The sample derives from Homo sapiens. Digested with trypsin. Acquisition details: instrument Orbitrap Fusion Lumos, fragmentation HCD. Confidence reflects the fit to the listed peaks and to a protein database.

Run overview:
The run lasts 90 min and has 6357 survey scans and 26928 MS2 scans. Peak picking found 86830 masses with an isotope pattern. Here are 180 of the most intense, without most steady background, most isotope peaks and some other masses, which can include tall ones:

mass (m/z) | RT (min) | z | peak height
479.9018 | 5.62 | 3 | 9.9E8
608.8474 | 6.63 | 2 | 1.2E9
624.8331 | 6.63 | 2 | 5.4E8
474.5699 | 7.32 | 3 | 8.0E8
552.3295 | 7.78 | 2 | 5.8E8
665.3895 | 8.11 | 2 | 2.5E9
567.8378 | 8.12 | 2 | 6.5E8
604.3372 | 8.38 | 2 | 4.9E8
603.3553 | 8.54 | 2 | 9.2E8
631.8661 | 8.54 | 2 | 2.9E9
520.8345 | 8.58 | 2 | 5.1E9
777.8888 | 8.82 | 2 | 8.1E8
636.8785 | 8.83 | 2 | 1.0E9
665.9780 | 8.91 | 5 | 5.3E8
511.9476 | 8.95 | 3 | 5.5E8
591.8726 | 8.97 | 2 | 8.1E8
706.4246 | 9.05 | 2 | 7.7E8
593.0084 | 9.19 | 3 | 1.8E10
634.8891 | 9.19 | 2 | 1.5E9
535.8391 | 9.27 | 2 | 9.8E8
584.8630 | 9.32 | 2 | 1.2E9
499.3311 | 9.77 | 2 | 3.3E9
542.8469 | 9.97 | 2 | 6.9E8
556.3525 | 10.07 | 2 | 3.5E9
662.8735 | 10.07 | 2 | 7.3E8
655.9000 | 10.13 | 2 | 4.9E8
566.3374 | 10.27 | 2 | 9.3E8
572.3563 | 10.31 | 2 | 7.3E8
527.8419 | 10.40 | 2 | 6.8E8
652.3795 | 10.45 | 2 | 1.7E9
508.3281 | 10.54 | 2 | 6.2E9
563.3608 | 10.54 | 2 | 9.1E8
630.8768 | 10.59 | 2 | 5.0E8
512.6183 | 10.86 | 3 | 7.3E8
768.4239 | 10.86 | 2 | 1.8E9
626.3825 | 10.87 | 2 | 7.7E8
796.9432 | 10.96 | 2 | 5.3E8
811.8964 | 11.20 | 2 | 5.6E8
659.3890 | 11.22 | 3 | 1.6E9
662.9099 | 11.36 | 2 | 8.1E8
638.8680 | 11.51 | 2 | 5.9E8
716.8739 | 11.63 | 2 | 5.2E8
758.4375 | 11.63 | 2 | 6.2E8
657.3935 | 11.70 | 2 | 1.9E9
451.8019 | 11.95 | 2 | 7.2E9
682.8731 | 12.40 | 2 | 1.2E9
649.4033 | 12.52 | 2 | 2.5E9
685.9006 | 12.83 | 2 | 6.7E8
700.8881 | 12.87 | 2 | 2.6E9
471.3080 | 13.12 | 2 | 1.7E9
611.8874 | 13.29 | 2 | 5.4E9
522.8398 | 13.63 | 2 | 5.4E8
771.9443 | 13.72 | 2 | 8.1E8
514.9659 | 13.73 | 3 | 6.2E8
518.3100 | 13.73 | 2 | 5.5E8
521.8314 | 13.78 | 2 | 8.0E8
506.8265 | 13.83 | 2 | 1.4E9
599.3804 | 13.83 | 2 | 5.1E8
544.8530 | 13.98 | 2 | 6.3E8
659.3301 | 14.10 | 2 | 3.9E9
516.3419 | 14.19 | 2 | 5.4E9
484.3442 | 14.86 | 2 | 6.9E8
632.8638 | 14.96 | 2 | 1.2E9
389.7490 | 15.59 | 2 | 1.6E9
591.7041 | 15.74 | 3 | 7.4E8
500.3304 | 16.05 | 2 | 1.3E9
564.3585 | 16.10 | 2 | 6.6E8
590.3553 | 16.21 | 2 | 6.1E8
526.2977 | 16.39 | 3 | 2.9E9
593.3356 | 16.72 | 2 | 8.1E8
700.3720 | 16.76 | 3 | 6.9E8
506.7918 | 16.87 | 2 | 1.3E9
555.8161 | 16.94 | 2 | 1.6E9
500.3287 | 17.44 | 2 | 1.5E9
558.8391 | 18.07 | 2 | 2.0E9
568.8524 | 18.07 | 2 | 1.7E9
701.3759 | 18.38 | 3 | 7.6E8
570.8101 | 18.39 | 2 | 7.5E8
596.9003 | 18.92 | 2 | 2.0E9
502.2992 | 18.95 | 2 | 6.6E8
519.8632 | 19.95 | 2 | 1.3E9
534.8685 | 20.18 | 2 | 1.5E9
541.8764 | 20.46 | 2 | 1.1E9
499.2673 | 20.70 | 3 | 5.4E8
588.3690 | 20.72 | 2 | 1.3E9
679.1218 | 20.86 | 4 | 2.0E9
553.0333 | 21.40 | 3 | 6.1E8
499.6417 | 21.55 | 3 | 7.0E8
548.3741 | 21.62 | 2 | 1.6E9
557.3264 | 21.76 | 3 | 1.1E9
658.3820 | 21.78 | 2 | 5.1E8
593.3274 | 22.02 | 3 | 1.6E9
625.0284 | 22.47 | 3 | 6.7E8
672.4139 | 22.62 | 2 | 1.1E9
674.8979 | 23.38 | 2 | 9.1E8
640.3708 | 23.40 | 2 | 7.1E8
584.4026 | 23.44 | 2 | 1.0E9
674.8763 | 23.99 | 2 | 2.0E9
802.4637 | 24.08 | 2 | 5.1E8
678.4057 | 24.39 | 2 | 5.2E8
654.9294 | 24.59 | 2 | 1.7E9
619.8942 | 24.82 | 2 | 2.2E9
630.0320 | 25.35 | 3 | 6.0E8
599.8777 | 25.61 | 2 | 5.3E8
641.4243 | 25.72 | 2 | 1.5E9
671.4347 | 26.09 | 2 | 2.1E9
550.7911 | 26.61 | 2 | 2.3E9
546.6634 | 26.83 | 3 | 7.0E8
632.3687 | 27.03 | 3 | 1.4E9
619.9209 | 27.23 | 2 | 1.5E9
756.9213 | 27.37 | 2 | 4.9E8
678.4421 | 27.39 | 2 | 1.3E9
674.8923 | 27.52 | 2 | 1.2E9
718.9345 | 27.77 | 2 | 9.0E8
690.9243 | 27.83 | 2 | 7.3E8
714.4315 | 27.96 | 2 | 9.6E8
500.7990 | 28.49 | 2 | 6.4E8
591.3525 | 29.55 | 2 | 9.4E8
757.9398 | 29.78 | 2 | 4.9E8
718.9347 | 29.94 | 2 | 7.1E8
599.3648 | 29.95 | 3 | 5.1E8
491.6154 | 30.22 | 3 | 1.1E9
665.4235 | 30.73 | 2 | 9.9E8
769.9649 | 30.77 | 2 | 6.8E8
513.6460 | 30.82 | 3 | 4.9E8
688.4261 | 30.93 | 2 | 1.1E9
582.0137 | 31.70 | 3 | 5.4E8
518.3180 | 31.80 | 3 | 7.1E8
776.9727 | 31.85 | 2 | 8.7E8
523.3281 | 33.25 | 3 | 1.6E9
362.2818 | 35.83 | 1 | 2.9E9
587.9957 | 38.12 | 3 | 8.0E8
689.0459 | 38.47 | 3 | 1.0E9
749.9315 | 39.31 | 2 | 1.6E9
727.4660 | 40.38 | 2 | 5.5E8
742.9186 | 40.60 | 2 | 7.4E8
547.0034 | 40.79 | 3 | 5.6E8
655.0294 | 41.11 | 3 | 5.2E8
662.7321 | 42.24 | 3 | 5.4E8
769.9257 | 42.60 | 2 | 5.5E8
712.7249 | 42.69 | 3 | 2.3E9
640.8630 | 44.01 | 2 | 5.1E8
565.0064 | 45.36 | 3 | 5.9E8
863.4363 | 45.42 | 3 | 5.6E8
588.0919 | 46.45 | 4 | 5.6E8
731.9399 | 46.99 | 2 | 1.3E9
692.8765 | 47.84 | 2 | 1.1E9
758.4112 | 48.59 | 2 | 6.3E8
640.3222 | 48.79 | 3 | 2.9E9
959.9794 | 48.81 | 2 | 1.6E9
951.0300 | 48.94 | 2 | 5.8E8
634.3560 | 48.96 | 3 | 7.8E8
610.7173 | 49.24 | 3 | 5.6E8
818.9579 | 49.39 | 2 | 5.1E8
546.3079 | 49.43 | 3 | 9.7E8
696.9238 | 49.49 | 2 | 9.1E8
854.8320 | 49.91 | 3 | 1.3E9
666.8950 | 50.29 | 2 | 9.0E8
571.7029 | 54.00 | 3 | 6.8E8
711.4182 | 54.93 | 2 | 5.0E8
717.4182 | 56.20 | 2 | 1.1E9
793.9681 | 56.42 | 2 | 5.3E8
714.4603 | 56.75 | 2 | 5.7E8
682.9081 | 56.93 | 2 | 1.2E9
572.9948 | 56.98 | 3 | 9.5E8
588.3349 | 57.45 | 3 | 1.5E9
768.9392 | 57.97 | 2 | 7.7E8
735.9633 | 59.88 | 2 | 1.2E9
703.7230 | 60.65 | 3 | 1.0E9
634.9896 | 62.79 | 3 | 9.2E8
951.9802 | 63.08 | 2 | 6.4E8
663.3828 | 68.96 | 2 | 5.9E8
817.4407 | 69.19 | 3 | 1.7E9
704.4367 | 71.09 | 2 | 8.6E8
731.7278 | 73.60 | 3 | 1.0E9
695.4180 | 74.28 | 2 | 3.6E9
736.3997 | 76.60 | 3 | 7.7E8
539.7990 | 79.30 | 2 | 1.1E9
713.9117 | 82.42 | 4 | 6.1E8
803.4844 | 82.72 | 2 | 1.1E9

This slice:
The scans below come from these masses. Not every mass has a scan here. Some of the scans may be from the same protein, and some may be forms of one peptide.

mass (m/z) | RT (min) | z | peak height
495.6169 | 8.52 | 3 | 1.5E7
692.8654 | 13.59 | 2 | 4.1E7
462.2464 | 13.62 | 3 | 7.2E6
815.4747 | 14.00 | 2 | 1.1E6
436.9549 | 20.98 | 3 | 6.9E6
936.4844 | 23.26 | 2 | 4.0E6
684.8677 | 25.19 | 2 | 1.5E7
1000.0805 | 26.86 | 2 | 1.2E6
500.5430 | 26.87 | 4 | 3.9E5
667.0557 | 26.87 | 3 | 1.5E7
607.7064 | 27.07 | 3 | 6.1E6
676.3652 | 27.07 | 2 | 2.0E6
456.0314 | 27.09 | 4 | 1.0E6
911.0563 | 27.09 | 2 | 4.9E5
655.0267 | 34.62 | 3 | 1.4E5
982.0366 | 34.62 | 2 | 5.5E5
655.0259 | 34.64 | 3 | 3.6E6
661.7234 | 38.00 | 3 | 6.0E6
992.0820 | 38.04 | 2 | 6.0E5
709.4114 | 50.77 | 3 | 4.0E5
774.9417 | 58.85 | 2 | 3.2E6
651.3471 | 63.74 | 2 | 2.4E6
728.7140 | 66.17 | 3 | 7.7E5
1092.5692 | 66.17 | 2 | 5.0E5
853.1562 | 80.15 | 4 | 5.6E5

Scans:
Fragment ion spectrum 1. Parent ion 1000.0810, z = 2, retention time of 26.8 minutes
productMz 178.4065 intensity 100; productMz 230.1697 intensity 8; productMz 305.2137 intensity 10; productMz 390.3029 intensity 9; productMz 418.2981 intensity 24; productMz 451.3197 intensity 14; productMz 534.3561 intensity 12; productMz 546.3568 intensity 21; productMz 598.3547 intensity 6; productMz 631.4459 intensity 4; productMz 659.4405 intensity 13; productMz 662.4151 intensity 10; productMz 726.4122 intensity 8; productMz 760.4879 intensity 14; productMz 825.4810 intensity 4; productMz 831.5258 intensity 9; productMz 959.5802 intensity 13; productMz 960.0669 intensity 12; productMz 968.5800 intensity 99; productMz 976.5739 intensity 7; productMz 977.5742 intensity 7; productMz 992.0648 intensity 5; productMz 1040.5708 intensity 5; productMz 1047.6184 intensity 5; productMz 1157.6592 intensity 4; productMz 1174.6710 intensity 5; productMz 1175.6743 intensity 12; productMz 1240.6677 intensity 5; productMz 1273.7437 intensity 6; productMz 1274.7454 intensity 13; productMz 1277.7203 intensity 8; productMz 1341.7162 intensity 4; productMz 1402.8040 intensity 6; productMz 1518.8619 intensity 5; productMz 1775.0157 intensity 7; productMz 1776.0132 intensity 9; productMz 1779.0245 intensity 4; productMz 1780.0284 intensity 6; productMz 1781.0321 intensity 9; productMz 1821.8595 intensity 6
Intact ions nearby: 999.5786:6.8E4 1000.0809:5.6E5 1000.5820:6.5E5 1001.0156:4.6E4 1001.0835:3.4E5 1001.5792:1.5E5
Annotation: 451.32 y(1), 598.35 y(2), 726.41 y(3), 825.48 y(4), 1040.57 y(6), 418.30 b(1), 546.36 b(2), 659.44 b(3), 760.49 b(4), 831.53 b(5), 959.58 b(6), 1174.67 b(8), 1273.74 b(9), 534.36 y(2)-CH4SO, 662.42 y(3)-CH4SO, 976.57 y(6)-CH4SO, 1175.67 y(8)-CH4SO, 390.30 a(1), 631.45 a(3), 305.21 cleaved tag, 977.57 y(6)-CH4SO iso1
Candidate: [TMTpro]-LQLTAQSQVQM[Oxidation]K[TMTpro] (confidence 0.99)

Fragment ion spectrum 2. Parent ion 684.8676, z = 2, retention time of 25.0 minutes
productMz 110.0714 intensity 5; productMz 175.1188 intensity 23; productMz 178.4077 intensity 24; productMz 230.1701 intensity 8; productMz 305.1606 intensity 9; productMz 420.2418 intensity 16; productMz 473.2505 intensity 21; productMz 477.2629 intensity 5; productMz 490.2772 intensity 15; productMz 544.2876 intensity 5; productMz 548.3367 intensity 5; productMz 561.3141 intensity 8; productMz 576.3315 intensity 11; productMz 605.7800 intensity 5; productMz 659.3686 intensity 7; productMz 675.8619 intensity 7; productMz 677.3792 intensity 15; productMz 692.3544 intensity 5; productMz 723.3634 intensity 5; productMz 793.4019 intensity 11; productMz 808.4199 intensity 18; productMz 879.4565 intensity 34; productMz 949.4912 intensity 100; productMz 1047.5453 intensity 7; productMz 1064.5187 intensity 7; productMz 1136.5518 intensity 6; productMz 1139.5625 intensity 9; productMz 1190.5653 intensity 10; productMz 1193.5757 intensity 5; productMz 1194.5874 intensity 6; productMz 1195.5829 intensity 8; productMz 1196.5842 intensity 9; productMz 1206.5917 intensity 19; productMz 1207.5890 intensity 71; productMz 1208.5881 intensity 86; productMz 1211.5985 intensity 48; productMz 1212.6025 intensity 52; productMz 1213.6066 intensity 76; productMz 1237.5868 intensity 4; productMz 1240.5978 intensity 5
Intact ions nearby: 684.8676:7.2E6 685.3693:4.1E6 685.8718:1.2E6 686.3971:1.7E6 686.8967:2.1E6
Annotation: 175.12 y(1), 490.28 y(4), 561.31 y(5), 692.35 y(6), 793.40 y(7), 949.49 y(9), 420.24 b(1), 477.26 b(2), 576.33 b(3), 677.38 b(4), 808.42 b(5), 879.46 b(6), 1047.55 b(8), 305.16 y(2)-NH3, 473.25 y(4)-NH3, 544.29 y(5)-NH3, 659.37 b(4)-H2O, 548.34 a(3), 675.86 precursor-H2O^2
Candidate: [TMTpro]-DGVTMAPAFR (confidence 0.99)

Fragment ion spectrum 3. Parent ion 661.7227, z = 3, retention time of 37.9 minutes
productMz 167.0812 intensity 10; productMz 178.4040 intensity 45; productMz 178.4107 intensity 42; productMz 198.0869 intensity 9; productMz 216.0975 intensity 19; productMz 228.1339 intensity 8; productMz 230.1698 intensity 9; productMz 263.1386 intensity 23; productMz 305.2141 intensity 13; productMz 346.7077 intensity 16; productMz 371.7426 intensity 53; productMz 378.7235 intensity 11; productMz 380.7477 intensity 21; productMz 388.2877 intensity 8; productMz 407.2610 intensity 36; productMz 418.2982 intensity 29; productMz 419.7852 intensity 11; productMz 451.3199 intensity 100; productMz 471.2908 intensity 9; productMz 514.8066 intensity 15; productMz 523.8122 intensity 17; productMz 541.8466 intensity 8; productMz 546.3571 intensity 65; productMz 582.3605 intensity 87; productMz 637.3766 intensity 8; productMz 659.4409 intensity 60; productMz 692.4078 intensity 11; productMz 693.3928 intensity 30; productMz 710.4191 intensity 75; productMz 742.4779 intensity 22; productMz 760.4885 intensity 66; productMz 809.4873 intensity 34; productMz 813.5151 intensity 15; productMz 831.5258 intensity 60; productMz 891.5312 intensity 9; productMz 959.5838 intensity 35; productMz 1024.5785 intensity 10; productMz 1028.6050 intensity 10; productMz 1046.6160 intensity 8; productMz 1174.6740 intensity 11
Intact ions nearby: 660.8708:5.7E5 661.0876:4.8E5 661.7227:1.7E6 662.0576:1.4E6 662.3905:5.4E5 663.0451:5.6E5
Against scan 1, the neutral mass is about 16.00 Da lighter. The peaks in common include that scan's b(1), b(2), b(3), b(4), b(5), b(6), b(8) and y(1). Shifted by that mass: that scan's y(2) to 582.36, y(3) to 710.42, y(4) to 809.49, y(6) to 1024.58.
Annotation: 451.32 y(1), 582.36 y(2), 710.42 y(3), 809.49 y(4), 1024.58 y(6), 418.30 b(1), 546.36 b(2), 659.44 b(3), 760.49 b(4), 831.53 b(5), 959.58 b(6), 1046.62 b(7), 1174.67 b(8), 692.41 y(3)-H2O, 693.39 y(3)-NH3, 742.48 b(4)-H2O, 813.52 b(5)-H2O, 1028.61 b(7)-H2O, 198.09 internal-QS-H2O, 216.10 internal-QS, 228.13 internal-QV, 305.21 cleaved tag
Candidate: [TMTpro]-LQLTAQSQVQMK[TMTpro] (confidence 0.99)

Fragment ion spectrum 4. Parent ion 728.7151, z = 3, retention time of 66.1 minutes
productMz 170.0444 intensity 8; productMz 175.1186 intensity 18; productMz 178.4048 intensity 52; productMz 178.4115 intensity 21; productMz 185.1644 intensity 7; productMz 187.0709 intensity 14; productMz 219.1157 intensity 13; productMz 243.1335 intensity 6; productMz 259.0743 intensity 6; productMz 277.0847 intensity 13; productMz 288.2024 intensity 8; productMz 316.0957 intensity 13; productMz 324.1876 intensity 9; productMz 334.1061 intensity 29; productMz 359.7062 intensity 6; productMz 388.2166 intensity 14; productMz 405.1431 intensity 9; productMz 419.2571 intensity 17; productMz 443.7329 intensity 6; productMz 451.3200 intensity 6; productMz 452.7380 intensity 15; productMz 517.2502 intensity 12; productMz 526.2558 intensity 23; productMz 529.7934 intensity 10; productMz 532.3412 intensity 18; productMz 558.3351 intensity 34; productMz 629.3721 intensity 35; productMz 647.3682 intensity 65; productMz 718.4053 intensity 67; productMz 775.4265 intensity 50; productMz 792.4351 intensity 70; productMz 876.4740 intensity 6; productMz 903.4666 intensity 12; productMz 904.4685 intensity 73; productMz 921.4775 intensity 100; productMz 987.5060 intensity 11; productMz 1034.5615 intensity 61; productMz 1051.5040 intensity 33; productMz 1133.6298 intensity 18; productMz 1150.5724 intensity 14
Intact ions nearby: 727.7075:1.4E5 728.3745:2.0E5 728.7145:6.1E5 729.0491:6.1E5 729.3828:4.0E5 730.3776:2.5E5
Annotation: 175.12 y(1), 288.20 y(2), 558.34 y(5), 629.37 y(6), 792.44 y(7), 921.48 y(8), 1034.56 y(9), 1133.63 y(10), 419.26 b(1), 532.34 b(2), 647.37 b(3), 718.41 b(4), 775.43 b(5), 904.47 b(6), 1051.50 b(7), 1150.57 b(8), 903.47 y(8)-H2O, 987.51 b(7)-CH4SO, 876.47 a(6), 187.07 internal-DA, 243.13 internal-IE, 259.07 internal-EM[Oxidation]-H2O, 277.08 internal-EM[Oxidation], 316.10 internal-GEM[Oxidation]-H2O, 334.11 internal-GEM[Oxidation], 405.14 internal-AGEM[Oxidation]
Candidate: [TMTpro]-NIDAGEM[Oxidation]VIEYAGNVIR (confidence 0.99)

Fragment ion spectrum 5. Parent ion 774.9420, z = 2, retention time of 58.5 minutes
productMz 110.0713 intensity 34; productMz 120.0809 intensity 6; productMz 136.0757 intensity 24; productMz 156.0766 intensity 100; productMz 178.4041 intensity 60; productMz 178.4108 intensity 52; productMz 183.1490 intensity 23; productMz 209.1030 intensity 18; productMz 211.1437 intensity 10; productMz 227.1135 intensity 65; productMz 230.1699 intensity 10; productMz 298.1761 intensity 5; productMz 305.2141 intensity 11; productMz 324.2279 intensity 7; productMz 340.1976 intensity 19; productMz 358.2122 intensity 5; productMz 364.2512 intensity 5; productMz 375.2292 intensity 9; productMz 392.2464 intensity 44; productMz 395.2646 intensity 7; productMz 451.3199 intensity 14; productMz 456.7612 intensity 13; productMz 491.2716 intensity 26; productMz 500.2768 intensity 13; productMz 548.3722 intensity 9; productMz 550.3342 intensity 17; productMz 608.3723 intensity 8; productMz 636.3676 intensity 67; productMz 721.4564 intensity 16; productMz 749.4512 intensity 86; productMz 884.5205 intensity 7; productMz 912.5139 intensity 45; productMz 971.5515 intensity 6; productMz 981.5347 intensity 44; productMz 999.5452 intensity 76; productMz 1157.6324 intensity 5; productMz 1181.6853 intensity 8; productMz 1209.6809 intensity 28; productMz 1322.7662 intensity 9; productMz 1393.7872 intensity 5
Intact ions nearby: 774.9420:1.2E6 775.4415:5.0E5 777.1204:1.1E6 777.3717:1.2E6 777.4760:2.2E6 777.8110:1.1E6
Annotation: 156.08 y(1), 227.11 y(2), 340.20 y(3), 550.33 y(5), 1157.63 y(10), 392.25 b(1), 636.37 b(3), 749.45 b(4), 912.51 b(5), 999.55 b(6), 1209.68 b(8), 1322.77 b(9), 209.10 y(2)-H2O, 981.53 b(6)-H2O, 364.25 a(1), 608.37 a(3), 721.46 a(4), 884.52 a(5), 971.55 a(6), 1181.69 a(8), 183.15 internal-PI-CO, 211.14 internal-PI, 298.18 internal-SPI, 324.23 internal-PII, 358.21 internal-PFI, 395.26 internal-PIIA, 110.07 imm. H, 120.08 imm. F, 136.08 imm. Y, 305.21 cleaved tag
Candidate: [TMTpro]-SPFIYSPIIAH (confidence 0.99)

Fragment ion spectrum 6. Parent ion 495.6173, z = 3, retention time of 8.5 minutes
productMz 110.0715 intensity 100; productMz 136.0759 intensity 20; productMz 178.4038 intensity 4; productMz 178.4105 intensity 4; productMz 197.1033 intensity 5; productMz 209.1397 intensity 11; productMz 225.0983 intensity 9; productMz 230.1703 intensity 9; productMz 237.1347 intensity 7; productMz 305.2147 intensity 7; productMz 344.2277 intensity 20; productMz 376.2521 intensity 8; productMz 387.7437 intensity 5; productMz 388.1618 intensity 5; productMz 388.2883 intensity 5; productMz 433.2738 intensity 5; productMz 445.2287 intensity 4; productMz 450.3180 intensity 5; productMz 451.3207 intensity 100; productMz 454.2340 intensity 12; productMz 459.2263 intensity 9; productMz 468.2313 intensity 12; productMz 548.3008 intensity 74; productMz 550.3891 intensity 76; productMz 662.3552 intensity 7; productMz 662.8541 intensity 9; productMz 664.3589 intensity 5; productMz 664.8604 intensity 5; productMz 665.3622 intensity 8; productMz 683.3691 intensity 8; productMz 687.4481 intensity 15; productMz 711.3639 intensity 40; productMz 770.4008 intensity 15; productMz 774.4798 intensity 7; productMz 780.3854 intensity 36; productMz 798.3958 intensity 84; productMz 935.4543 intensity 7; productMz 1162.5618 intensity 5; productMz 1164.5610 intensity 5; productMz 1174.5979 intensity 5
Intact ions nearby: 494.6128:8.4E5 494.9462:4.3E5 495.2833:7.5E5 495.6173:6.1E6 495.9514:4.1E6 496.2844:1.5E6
Annotation: 451.32 y(1), 550.39 y(2), 687.45 y(3), 344.23 y(3)^2, 774.48 y(4), 387.74 y(4)^2, 376.25 b(1), 433.27 b(2), 548.30 b(3), 711.36 b(4), 798.40 b(5), 935.45 b(6), 468.23 b(6)^2, 780.39 b(5)-H2O, 459.23 b(6)-H2O^2, 683.37 a(4), 770.40 a(5), 197.10 internal-SH-CO, 209.14 internal-HV-CO, 225.10 internal-SH, 237.13 internal-HV, 388.16 internal-YSH, 110.07 imm. H, 136.08 imm. Y, 305.21 cleaved tag
Candidate: [TMTpro]-AGDYSHVK[TMTpro] (confidence 0.99)

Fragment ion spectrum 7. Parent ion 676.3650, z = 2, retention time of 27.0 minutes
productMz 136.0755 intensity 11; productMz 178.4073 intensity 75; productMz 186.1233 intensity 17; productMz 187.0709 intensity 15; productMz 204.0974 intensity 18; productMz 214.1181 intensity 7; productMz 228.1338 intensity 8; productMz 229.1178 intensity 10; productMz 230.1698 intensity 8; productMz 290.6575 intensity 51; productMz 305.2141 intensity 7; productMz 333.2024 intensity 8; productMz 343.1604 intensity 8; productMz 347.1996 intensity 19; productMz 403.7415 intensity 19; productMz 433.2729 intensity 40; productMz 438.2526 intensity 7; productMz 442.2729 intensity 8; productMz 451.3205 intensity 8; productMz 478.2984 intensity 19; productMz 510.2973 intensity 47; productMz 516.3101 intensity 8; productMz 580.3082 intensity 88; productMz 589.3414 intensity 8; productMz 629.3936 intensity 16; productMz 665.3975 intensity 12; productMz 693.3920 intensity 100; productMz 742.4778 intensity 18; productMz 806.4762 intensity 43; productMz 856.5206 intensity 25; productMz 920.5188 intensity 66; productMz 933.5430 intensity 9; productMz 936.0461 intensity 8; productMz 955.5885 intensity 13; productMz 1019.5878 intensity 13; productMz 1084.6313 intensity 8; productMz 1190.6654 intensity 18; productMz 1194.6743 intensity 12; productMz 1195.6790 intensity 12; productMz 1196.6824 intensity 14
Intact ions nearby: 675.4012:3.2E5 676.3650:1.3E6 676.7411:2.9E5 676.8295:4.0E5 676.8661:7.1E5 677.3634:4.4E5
Annotation: 204.10 y(2), 433.27 b(1), 580.31 b(2), 693.39 b(3), 806.48 b(4), 920.52 b(5), 1019.59 b(6), 187.07 y(2)-NH3, 516.31 b(2)-CH4SO, 629.39 b(3)-CH4SO, 742.48 b(4)-CH4SO, 856.52 b(5)-CH4SO, 955.59 b(6)-CH4SO, 1084.63 b(7)-CH4SO, 665.40 a(3), 186.12 internal-NV-CO, 214.12 internal-NV, 228.13 internal-LN, 229.12 internal-VE, 343.16 internal-NVE, 305.21 cleaved tag
Candidate: [TMTpro]-QM[Oxidation]LLNVEAN (confidence 0.99)

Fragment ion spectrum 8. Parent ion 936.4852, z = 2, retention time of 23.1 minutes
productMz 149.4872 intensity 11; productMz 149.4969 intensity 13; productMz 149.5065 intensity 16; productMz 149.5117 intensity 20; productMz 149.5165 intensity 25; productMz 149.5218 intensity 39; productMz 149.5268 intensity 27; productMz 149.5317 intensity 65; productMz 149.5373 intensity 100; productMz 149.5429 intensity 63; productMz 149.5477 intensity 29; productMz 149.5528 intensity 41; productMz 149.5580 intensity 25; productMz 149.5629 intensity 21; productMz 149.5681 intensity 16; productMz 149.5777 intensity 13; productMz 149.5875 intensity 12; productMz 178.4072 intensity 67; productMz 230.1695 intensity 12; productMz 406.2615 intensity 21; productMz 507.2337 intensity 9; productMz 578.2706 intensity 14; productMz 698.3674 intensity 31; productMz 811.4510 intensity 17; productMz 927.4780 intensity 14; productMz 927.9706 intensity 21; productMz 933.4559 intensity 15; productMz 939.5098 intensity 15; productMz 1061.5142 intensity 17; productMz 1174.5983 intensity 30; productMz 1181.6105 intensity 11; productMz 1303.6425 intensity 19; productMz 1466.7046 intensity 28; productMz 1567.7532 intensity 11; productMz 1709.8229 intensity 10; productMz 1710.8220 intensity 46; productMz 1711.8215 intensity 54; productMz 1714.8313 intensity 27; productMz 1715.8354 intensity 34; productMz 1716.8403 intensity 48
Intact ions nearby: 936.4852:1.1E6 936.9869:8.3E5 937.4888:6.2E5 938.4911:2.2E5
Annotation: 507.23 y(4), 578.27 y(5), 933.46 y(8), 1061.51 y(9), 1174.60 y(10), 1303.64 y(11), 1466.70 y(12), 406.26 b(1), 698.37 b(3), 811.45 b(4), 939.51 b(5), 1181.61 b(7), 927.48 precursor-H2O^2, 927.97 precursor-NH3^2
Candidate: [TMTpro]-TYELQNQLAAC[Carbamidomethyl]TR (confidence 0.99)

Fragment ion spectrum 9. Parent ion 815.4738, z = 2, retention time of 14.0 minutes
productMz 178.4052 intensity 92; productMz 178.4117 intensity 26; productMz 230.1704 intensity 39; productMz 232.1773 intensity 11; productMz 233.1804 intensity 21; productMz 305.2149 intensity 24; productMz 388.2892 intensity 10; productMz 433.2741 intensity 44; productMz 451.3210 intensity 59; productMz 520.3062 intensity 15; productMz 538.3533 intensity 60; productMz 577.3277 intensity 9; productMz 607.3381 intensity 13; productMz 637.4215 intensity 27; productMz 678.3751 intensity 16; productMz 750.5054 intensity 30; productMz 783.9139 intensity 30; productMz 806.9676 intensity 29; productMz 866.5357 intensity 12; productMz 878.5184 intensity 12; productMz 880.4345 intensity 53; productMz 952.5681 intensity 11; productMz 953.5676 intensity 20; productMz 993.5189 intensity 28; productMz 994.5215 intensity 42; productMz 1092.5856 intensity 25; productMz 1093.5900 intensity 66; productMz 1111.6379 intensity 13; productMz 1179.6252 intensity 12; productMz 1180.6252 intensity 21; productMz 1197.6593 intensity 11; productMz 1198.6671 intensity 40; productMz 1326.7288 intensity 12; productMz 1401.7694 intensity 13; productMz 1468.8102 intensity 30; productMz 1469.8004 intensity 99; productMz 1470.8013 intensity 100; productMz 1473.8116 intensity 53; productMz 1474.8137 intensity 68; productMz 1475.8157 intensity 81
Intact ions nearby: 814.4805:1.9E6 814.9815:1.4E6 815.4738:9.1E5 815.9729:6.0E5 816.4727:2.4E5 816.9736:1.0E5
Annotation: 451.32 y(1), 538.35 y(2), 637.42 y(3), 750.51 y(4), 952.57 y(6), 1197.66 y(9), 433.27 b(1), 520.31 b(2), 607.34 b(3), 678.38 b(4), 880.43 b(6), 993.52 b(7), 1092.59 b(8), 1179.63 b(9), 305.21 cleaved tag
Candidate: [TMTpro]-QSSASDLVSK[TMTpro] (confidence 0.90)

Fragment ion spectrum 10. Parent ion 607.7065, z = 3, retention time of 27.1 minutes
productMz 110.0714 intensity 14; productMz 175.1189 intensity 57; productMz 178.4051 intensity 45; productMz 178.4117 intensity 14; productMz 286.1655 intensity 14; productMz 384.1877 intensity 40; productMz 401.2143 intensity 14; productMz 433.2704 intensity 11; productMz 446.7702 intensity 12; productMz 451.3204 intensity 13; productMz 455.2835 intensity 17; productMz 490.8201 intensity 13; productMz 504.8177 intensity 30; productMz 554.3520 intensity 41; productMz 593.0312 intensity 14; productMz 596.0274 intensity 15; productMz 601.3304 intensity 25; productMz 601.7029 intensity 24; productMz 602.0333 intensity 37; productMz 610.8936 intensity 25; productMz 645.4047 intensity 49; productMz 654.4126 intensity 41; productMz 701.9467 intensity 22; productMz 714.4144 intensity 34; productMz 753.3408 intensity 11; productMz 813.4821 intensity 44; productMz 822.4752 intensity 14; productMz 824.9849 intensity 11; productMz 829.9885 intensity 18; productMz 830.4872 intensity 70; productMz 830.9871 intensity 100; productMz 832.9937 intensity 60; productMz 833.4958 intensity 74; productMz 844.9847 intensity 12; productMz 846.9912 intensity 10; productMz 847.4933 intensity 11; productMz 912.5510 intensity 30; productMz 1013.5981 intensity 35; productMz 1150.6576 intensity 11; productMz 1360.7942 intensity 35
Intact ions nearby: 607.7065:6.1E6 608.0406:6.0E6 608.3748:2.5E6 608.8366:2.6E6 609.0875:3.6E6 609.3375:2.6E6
Annotation: 175.12 y(1), 401.21 y(3), 601.33 y(5), 714.41 y(6), 813.48 y(7), 912.55 y(8), 1013.60 y(9), 1150.66 y(10), 1360.79 y(12), 455.28 b(5)^2, 504.82 b(6)^2, 554.35 b(7)^2, 610.89 b(8)^2, 654.41 b(9)^2, 384.19 y(3)-NH3, 446.77 b(5)-NH3^2, 645.40 b(9)-H2O^2, 701.95 b(10)-H2O^2, 601.70 precursor-H2O^3, 602.03 precursor-NH3^3, 110.07 imm. H
Candidate: [TMTpro]-RPLHTVVLSLPER (confidence 0.99)

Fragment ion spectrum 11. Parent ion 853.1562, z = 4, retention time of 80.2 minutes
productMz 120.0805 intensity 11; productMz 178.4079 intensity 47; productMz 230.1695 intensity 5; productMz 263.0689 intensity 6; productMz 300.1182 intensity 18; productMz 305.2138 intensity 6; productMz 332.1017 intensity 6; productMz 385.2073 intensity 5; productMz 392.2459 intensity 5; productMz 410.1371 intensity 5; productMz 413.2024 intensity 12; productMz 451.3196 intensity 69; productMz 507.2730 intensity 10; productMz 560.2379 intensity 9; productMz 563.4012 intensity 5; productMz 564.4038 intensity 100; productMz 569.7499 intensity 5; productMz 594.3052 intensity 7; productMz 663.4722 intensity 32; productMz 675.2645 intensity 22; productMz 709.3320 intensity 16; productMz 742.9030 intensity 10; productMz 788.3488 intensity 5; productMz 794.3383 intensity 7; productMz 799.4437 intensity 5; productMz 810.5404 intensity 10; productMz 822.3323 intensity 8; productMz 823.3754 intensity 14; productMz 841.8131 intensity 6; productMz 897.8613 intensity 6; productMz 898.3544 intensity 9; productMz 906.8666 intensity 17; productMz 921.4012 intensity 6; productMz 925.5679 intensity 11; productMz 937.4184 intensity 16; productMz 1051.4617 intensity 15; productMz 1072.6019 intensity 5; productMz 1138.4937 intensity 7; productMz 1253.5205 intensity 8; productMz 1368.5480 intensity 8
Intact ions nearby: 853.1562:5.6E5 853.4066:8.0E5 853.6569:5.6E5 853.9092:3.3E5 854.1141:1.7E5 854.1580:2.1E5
Annotation: 451.32 y(1), 564.40 y(2), 663.47 y(3), 810.54 y(4), 925.57 y(5), 1072.60 y(6), 742.90 y(10)^2, 799.44 y(11)^2, 392.25 b(1), 507.27 b(2), 594.31 b(3), 709.33 b(4), 823.38 b(5), 937.42 b(6), 1051.46 b(7), 1138.49 b(8), 1253.52 b(9), 1368.55 b(10), 263.07 internal-M[Oxidation]D, 300.12 internal-PSD, 332.10 internal-C[Carbamidomethyl]GN, 410.14 internal-M[Oxidation]DF, 413.20 internal-LPSD, 560.24 internal-PSDIM[Oxidation], 675.26 internal-PSDIM[Oxidation]D, 120.08 imm. F, 305.21 cleaved tag
Candidate: [TMTpro]-SDSDNNNSDDC[Carbamidomethyl]GNILPSDIM[Oxidation]DFVLK[TMTpro] (confidence 0.99)

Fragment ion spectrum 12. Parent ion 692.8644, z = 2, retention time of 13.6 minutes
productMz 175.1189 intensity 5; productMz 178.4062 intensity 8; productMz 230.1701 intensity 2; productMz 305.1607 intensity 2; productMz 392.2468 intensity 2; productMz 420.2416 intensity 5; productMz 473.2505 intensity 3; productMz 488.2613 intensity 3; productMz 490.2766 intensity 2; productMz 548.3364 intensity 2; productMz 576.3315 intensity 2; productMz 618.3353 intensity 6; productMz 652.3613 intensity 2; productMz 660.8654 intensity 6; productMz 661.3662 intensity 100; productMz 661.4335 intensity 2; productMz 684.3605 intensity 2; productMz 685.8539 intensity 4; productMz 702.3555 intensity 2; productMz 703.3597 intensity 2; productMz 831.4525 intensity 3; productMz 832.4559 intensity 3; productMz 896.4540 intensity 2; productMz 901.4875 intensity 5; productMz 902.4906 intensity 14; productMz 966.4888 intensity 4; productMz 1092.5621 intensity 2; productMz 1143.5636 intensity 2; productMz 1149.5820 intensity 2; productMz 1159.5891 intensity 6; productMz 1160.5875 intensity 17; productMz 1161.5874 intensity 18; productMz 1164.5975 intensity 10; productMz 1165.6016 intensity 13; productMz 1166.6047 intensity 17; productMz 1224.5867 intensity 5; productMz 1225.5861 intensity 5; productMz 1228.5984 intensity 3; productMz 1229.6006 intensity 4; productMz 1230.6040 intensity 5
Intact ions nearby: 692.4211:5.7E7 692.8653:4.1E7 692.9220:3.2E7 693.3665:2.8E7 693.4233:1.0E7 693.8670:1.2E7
Compared with scan 2, this peptide measures about 15.99 Da heavier. Shared peaks include that scan's b(1), b(3), y(1) and y(4).
Annotation: 175.12 y(1), 490.28 y(4), 420.24 b(1), 576.33 b(3), 305.16 y(2)-NH3, 473.25 y(4)-NH3, 901.49 y(9)-CH4SO, 831.45 b(6)-CH4SO, 392.25 a(1), 548.34 a(3), 660.87 precursor-CH4SO^2, 684.36 precursor-NH3^2, 832.46 b(6)-CH4SO iso1
Candidate: [TMTpro]-DGVTM[Oxidation]APAFR (confidence 0.90)

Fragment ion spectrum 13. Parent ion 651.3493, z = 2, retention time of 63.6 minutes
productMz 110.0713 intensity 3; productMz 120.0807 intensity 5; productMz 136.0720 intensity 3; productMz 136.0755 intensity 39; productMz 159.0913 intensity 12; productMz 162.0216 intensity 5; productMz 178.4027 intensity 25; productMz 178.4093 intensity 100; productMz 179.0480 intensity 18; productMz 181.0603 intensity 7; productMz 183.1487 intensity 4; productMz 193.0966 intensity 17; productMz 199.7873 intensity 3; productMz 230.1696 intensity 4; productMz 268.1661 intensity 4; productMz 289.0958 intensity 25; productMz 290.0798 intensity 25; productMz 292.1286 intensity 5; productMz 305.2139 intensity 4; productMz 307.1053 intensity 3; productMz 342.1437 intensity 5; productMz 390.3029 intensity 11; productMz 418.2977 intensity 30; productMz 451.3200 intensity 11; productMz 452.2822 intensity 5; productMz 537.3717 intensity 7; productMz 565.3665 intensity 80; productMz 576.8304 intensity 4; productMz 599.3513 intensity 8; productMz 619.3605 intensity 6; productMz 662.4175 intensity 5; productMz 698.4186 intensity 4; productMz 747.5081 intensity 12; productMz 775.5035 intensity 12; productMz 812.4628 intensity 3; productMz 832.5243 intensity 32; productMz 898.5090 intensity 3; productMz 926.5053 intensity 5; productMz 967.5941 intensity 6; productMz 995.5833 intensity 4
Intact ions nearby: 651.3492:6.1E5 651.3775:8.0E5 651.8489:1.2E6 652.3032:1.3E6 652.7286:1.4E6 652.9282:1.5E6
Annotation: 179.05 y(1), 307.11 y(2), 418.30 b(1), 565.37 b(2), 662.42 b(3), 775.50 b(4), 832.52 b(5), 995.58 b(6), 289.10 y(2)-H2O, 290.08 y(2)-NH3, 390.30 a(1), 537.37 a(2), 747.51 a(4), 967.59 a(6), 268.17 internal-PIG, 292.13 internal-YQ, 120.08 imm. F, 136.08 imm. Y, 305.21 cleaved tag
Candidate: [TMTpro]-LFPIGYQC[Carbamidomethyl] (confidence 0.99)

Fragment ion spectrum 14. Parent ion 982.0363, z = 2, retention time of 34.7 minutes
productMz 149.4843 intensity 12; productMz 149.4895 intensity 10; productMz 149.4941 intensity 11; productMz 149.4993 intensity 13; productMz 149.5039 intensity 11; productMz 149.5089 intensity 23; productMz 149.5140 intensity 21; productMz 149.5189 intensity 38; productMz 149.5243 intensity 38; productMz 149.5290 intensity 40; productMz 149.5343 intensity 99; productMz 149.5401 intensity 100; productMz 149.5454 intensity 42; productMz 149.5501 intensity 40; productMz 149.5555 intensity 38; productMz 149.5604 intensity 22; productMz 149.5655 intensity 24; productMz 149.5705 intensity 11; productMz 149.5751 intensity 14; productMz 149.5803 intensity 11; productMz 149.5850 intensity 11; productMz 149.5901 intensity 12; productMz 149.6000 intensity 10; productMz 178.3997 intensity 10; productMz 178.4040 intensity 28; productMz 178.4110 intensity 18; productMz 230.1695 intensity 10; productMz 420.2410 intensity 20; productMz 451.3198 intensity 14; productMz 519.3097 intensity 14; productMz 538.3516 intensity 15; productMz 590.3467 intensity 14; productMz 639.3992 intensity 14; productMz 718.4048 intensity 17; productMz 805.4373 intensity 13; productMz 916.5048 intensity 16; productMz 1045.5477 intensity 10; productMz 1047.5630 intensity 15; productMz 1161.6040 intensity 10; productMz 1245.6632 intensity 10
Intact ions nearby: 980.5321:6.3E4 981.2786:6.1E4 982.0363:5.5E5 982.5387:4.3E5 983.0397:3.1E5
Annotation: 451.32 y(1), 538.35 y(2), 639.40 y(3), 916.50 y(5), 1045.55 y(6), 1245.66 y(8), 420.24 b(1), 519.31 b(2), 590.35 b(3), 718.40 b(4), 805.44 b(5), 1047.56 b(7), 1161.60 b(8)
Candidate: [TMTpro]-DVAQSLENYTSK[TMTpro] (confidence 0.99)

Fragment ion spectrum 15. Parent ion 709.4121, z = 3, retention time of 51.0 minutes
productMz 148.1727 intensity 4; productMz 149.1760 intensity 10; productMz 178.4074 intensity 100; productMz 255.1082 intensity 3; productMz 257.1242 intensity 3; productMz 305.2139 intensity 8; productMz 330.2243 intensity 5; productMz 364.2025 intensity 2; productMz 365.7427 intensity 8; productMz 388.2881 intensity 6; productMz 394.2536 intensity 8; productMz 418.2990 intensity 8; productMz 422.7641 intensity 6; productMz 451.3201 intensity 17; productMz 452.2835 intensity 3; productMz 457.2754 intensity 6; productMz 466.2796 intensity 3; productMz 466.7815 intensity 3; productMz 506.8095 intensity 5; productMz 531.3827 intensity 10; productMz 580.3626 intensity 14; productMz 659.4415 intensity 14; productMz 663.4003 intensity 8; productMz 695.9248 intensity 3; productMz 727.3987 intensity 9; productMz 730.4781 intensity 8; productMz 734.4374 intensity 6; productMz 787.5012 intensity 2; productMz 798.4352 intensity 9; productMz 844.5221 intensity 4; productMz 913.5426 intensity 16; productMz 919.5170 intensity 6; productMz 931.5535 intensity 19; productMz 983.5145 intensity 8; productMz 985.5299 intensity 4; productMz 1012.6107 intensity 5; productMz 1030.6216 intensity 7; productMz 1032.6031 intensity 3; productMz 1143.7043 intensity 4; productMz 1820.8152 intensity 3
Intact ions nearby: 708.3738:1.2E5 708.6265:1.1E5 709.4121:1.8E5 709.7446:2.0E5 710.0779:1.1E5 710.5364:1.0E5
Annotation: 451.32 y(1), 580.36 y(2), 727.40 y(3), 364.20 y(3)^2, 798.44 y(4), 983.51 y(6), 418.30 b(1), 531.38 b(2), 659.44 b(3), 730.48 b(4), 787.50 b(5), 844.52 b(6), 931.55 b(7), 1030.62 b(8), 1143.70 b(9), 663.40 y(3)-CH4SO, 734.44 y(4)-CH4SO, 919.52 y(6)-CH4SO, 1032.60 y(7)-CH4SO, 913.54 b(7)-H2O, 1012.61 b(8)-H2O, 257.12 internal-QAG, 305.21 cleaved tag
Candidate: [TMTpro]-LLQAGGSVLGQAM[Oxidation]EK[TMTpro] (confidence 0.99)

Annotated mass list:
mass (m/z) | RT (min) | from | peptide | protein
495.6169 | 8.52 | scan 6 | [TMTpro]-AGDYSHVK[TMTpro] | TRAPPC9
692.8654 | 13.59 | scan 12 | [TMTpro]-DGVTM[Oxidation]APAFR | FSD1
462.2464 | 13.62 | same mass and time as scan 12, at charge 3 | [TMTpro]-DGVTM[Oxidation]APAFR | FSD1
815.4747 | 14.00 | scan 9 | [TMTpro]-QSSASDLVSK[TMTpro] | KMT2A
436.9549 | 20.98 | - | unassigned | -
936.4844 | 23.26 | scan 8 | [TMTpro]-TYELQNQLAAC[Carbamidomethyl]TR | FSD1
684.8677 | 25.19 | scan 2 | [TMTpro]-DGVTMAPAFR | FSD1
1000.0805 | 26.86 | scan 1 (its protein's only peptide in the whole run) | [TMTpro]-LQLTAQSQVQM[Oxidation]K[TMTpro] | MEN1 (rests on one peptide)
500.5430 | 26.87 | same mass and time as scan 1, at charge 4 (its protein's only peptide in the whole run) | [TMTpro]-LQLTAQSQVQM[Oxidation]K[TMTpro] | MEN1 (rests on one peptide)
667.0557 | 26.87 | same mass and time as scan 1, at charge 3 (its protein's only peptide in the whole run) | [TMTpro]-LQLTAQSQVQM[Oxidation]K[TMTpro] | MEN1 (rests on one peptide)
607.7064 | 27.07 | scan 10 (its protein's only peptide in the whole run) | [TMTpro]-RPLHTVVLSLPER | CCM2 (rests on one peptide)
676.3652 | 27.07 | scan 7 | [TMTpro]-QM[Oxidation]LLNVEAN | FSD1
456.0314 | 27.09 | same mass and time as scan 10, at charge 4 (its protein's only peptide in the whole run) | [TMTpro]-RPLHTVVLSLPER | CCM2 (rests on one peptide)
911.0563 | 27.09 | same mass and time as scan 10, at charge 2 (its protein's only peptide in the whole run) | [TMTpro]-RPLHTVVLSLPER | CCM2 (rests on one peptide)
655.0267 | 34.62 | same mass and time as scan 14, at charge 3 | [TMTpro]-DVAQSLENYTSK[TMTpro] | TRAPPC9
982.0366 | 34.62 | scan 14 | [TMTpro]-DVAQSLENYTSK[TMTpro] | TRAPPC9
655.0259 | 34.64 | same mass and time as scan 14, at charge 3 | [TMTpro]-DVAQSLENYTSK[TMTpro] | TRAPPC9
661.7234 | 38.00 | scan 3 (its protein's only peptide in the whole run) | [TMTpro]-LQLTAQSQVQMK[TMTpro] | MEN1 (rests on one peptide)
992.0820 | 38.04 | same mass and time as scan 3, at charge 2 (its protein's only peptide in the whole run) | [TMTpro]-LQLTAQSQVQMK[TMTpro] | MEN1 (rests on one peptide)
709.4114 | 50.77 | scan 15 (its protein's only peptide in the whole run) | [TMTpro]-LLQAGGSVLGQAM[Oxidation]EK[TMTpro] | CYP51A1 (rests on one peptide)
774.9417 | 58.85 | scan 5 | [TMTpro]-SPFIYSPIIAH | TRAPPC9
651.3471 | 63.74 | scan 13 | [TMTpro]-LFPIGYQC[Carbamidomethyl] | KMT2A (or a close relative)
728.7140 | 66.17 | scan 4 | [TMTpro]-NIDAGEM[Oxidation]VIEYAGNVIR | KMT2A
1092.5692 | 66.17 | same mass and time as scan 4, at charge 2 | [TMTpro]-NIDAGEM[Oxidation]VIEYAGNVIR | KMT2A
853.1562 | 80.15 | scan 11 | [TMTpro]-SDSDNNNSDDC[Carbamidomethyl]GNILPSDIM[Oxidation]DFVLK[TMTpro] | KMT2A

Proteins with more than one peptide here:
- Scans 2, 7, 8 and 12: 3 peptides of Fibronectin type III and SPRY domain-containing protein 1 (FSD1, Q9BTV5). These scans cover residues 31-39, 77-89 and 122-131 of its 496 residues.
- Scans 4, 9, 11 and 13: 4 peptides of Histone-lysine N-methyltransferase 2A (KMT2A, Q03164). These scans cover residues 2044-2051, 2290-2299, 2831-2855 and 3848-3864 of its 3969 residues. 1 of the peptides could also come from a close relative.
- Scans 5, 6 and 14: 3 peptides of Trafficking protein particle complex subunit 9 (TRAPPC9, Q96Q05). These scans cover residues 502-513, 569-579 and 845-852 of its 1148 residues.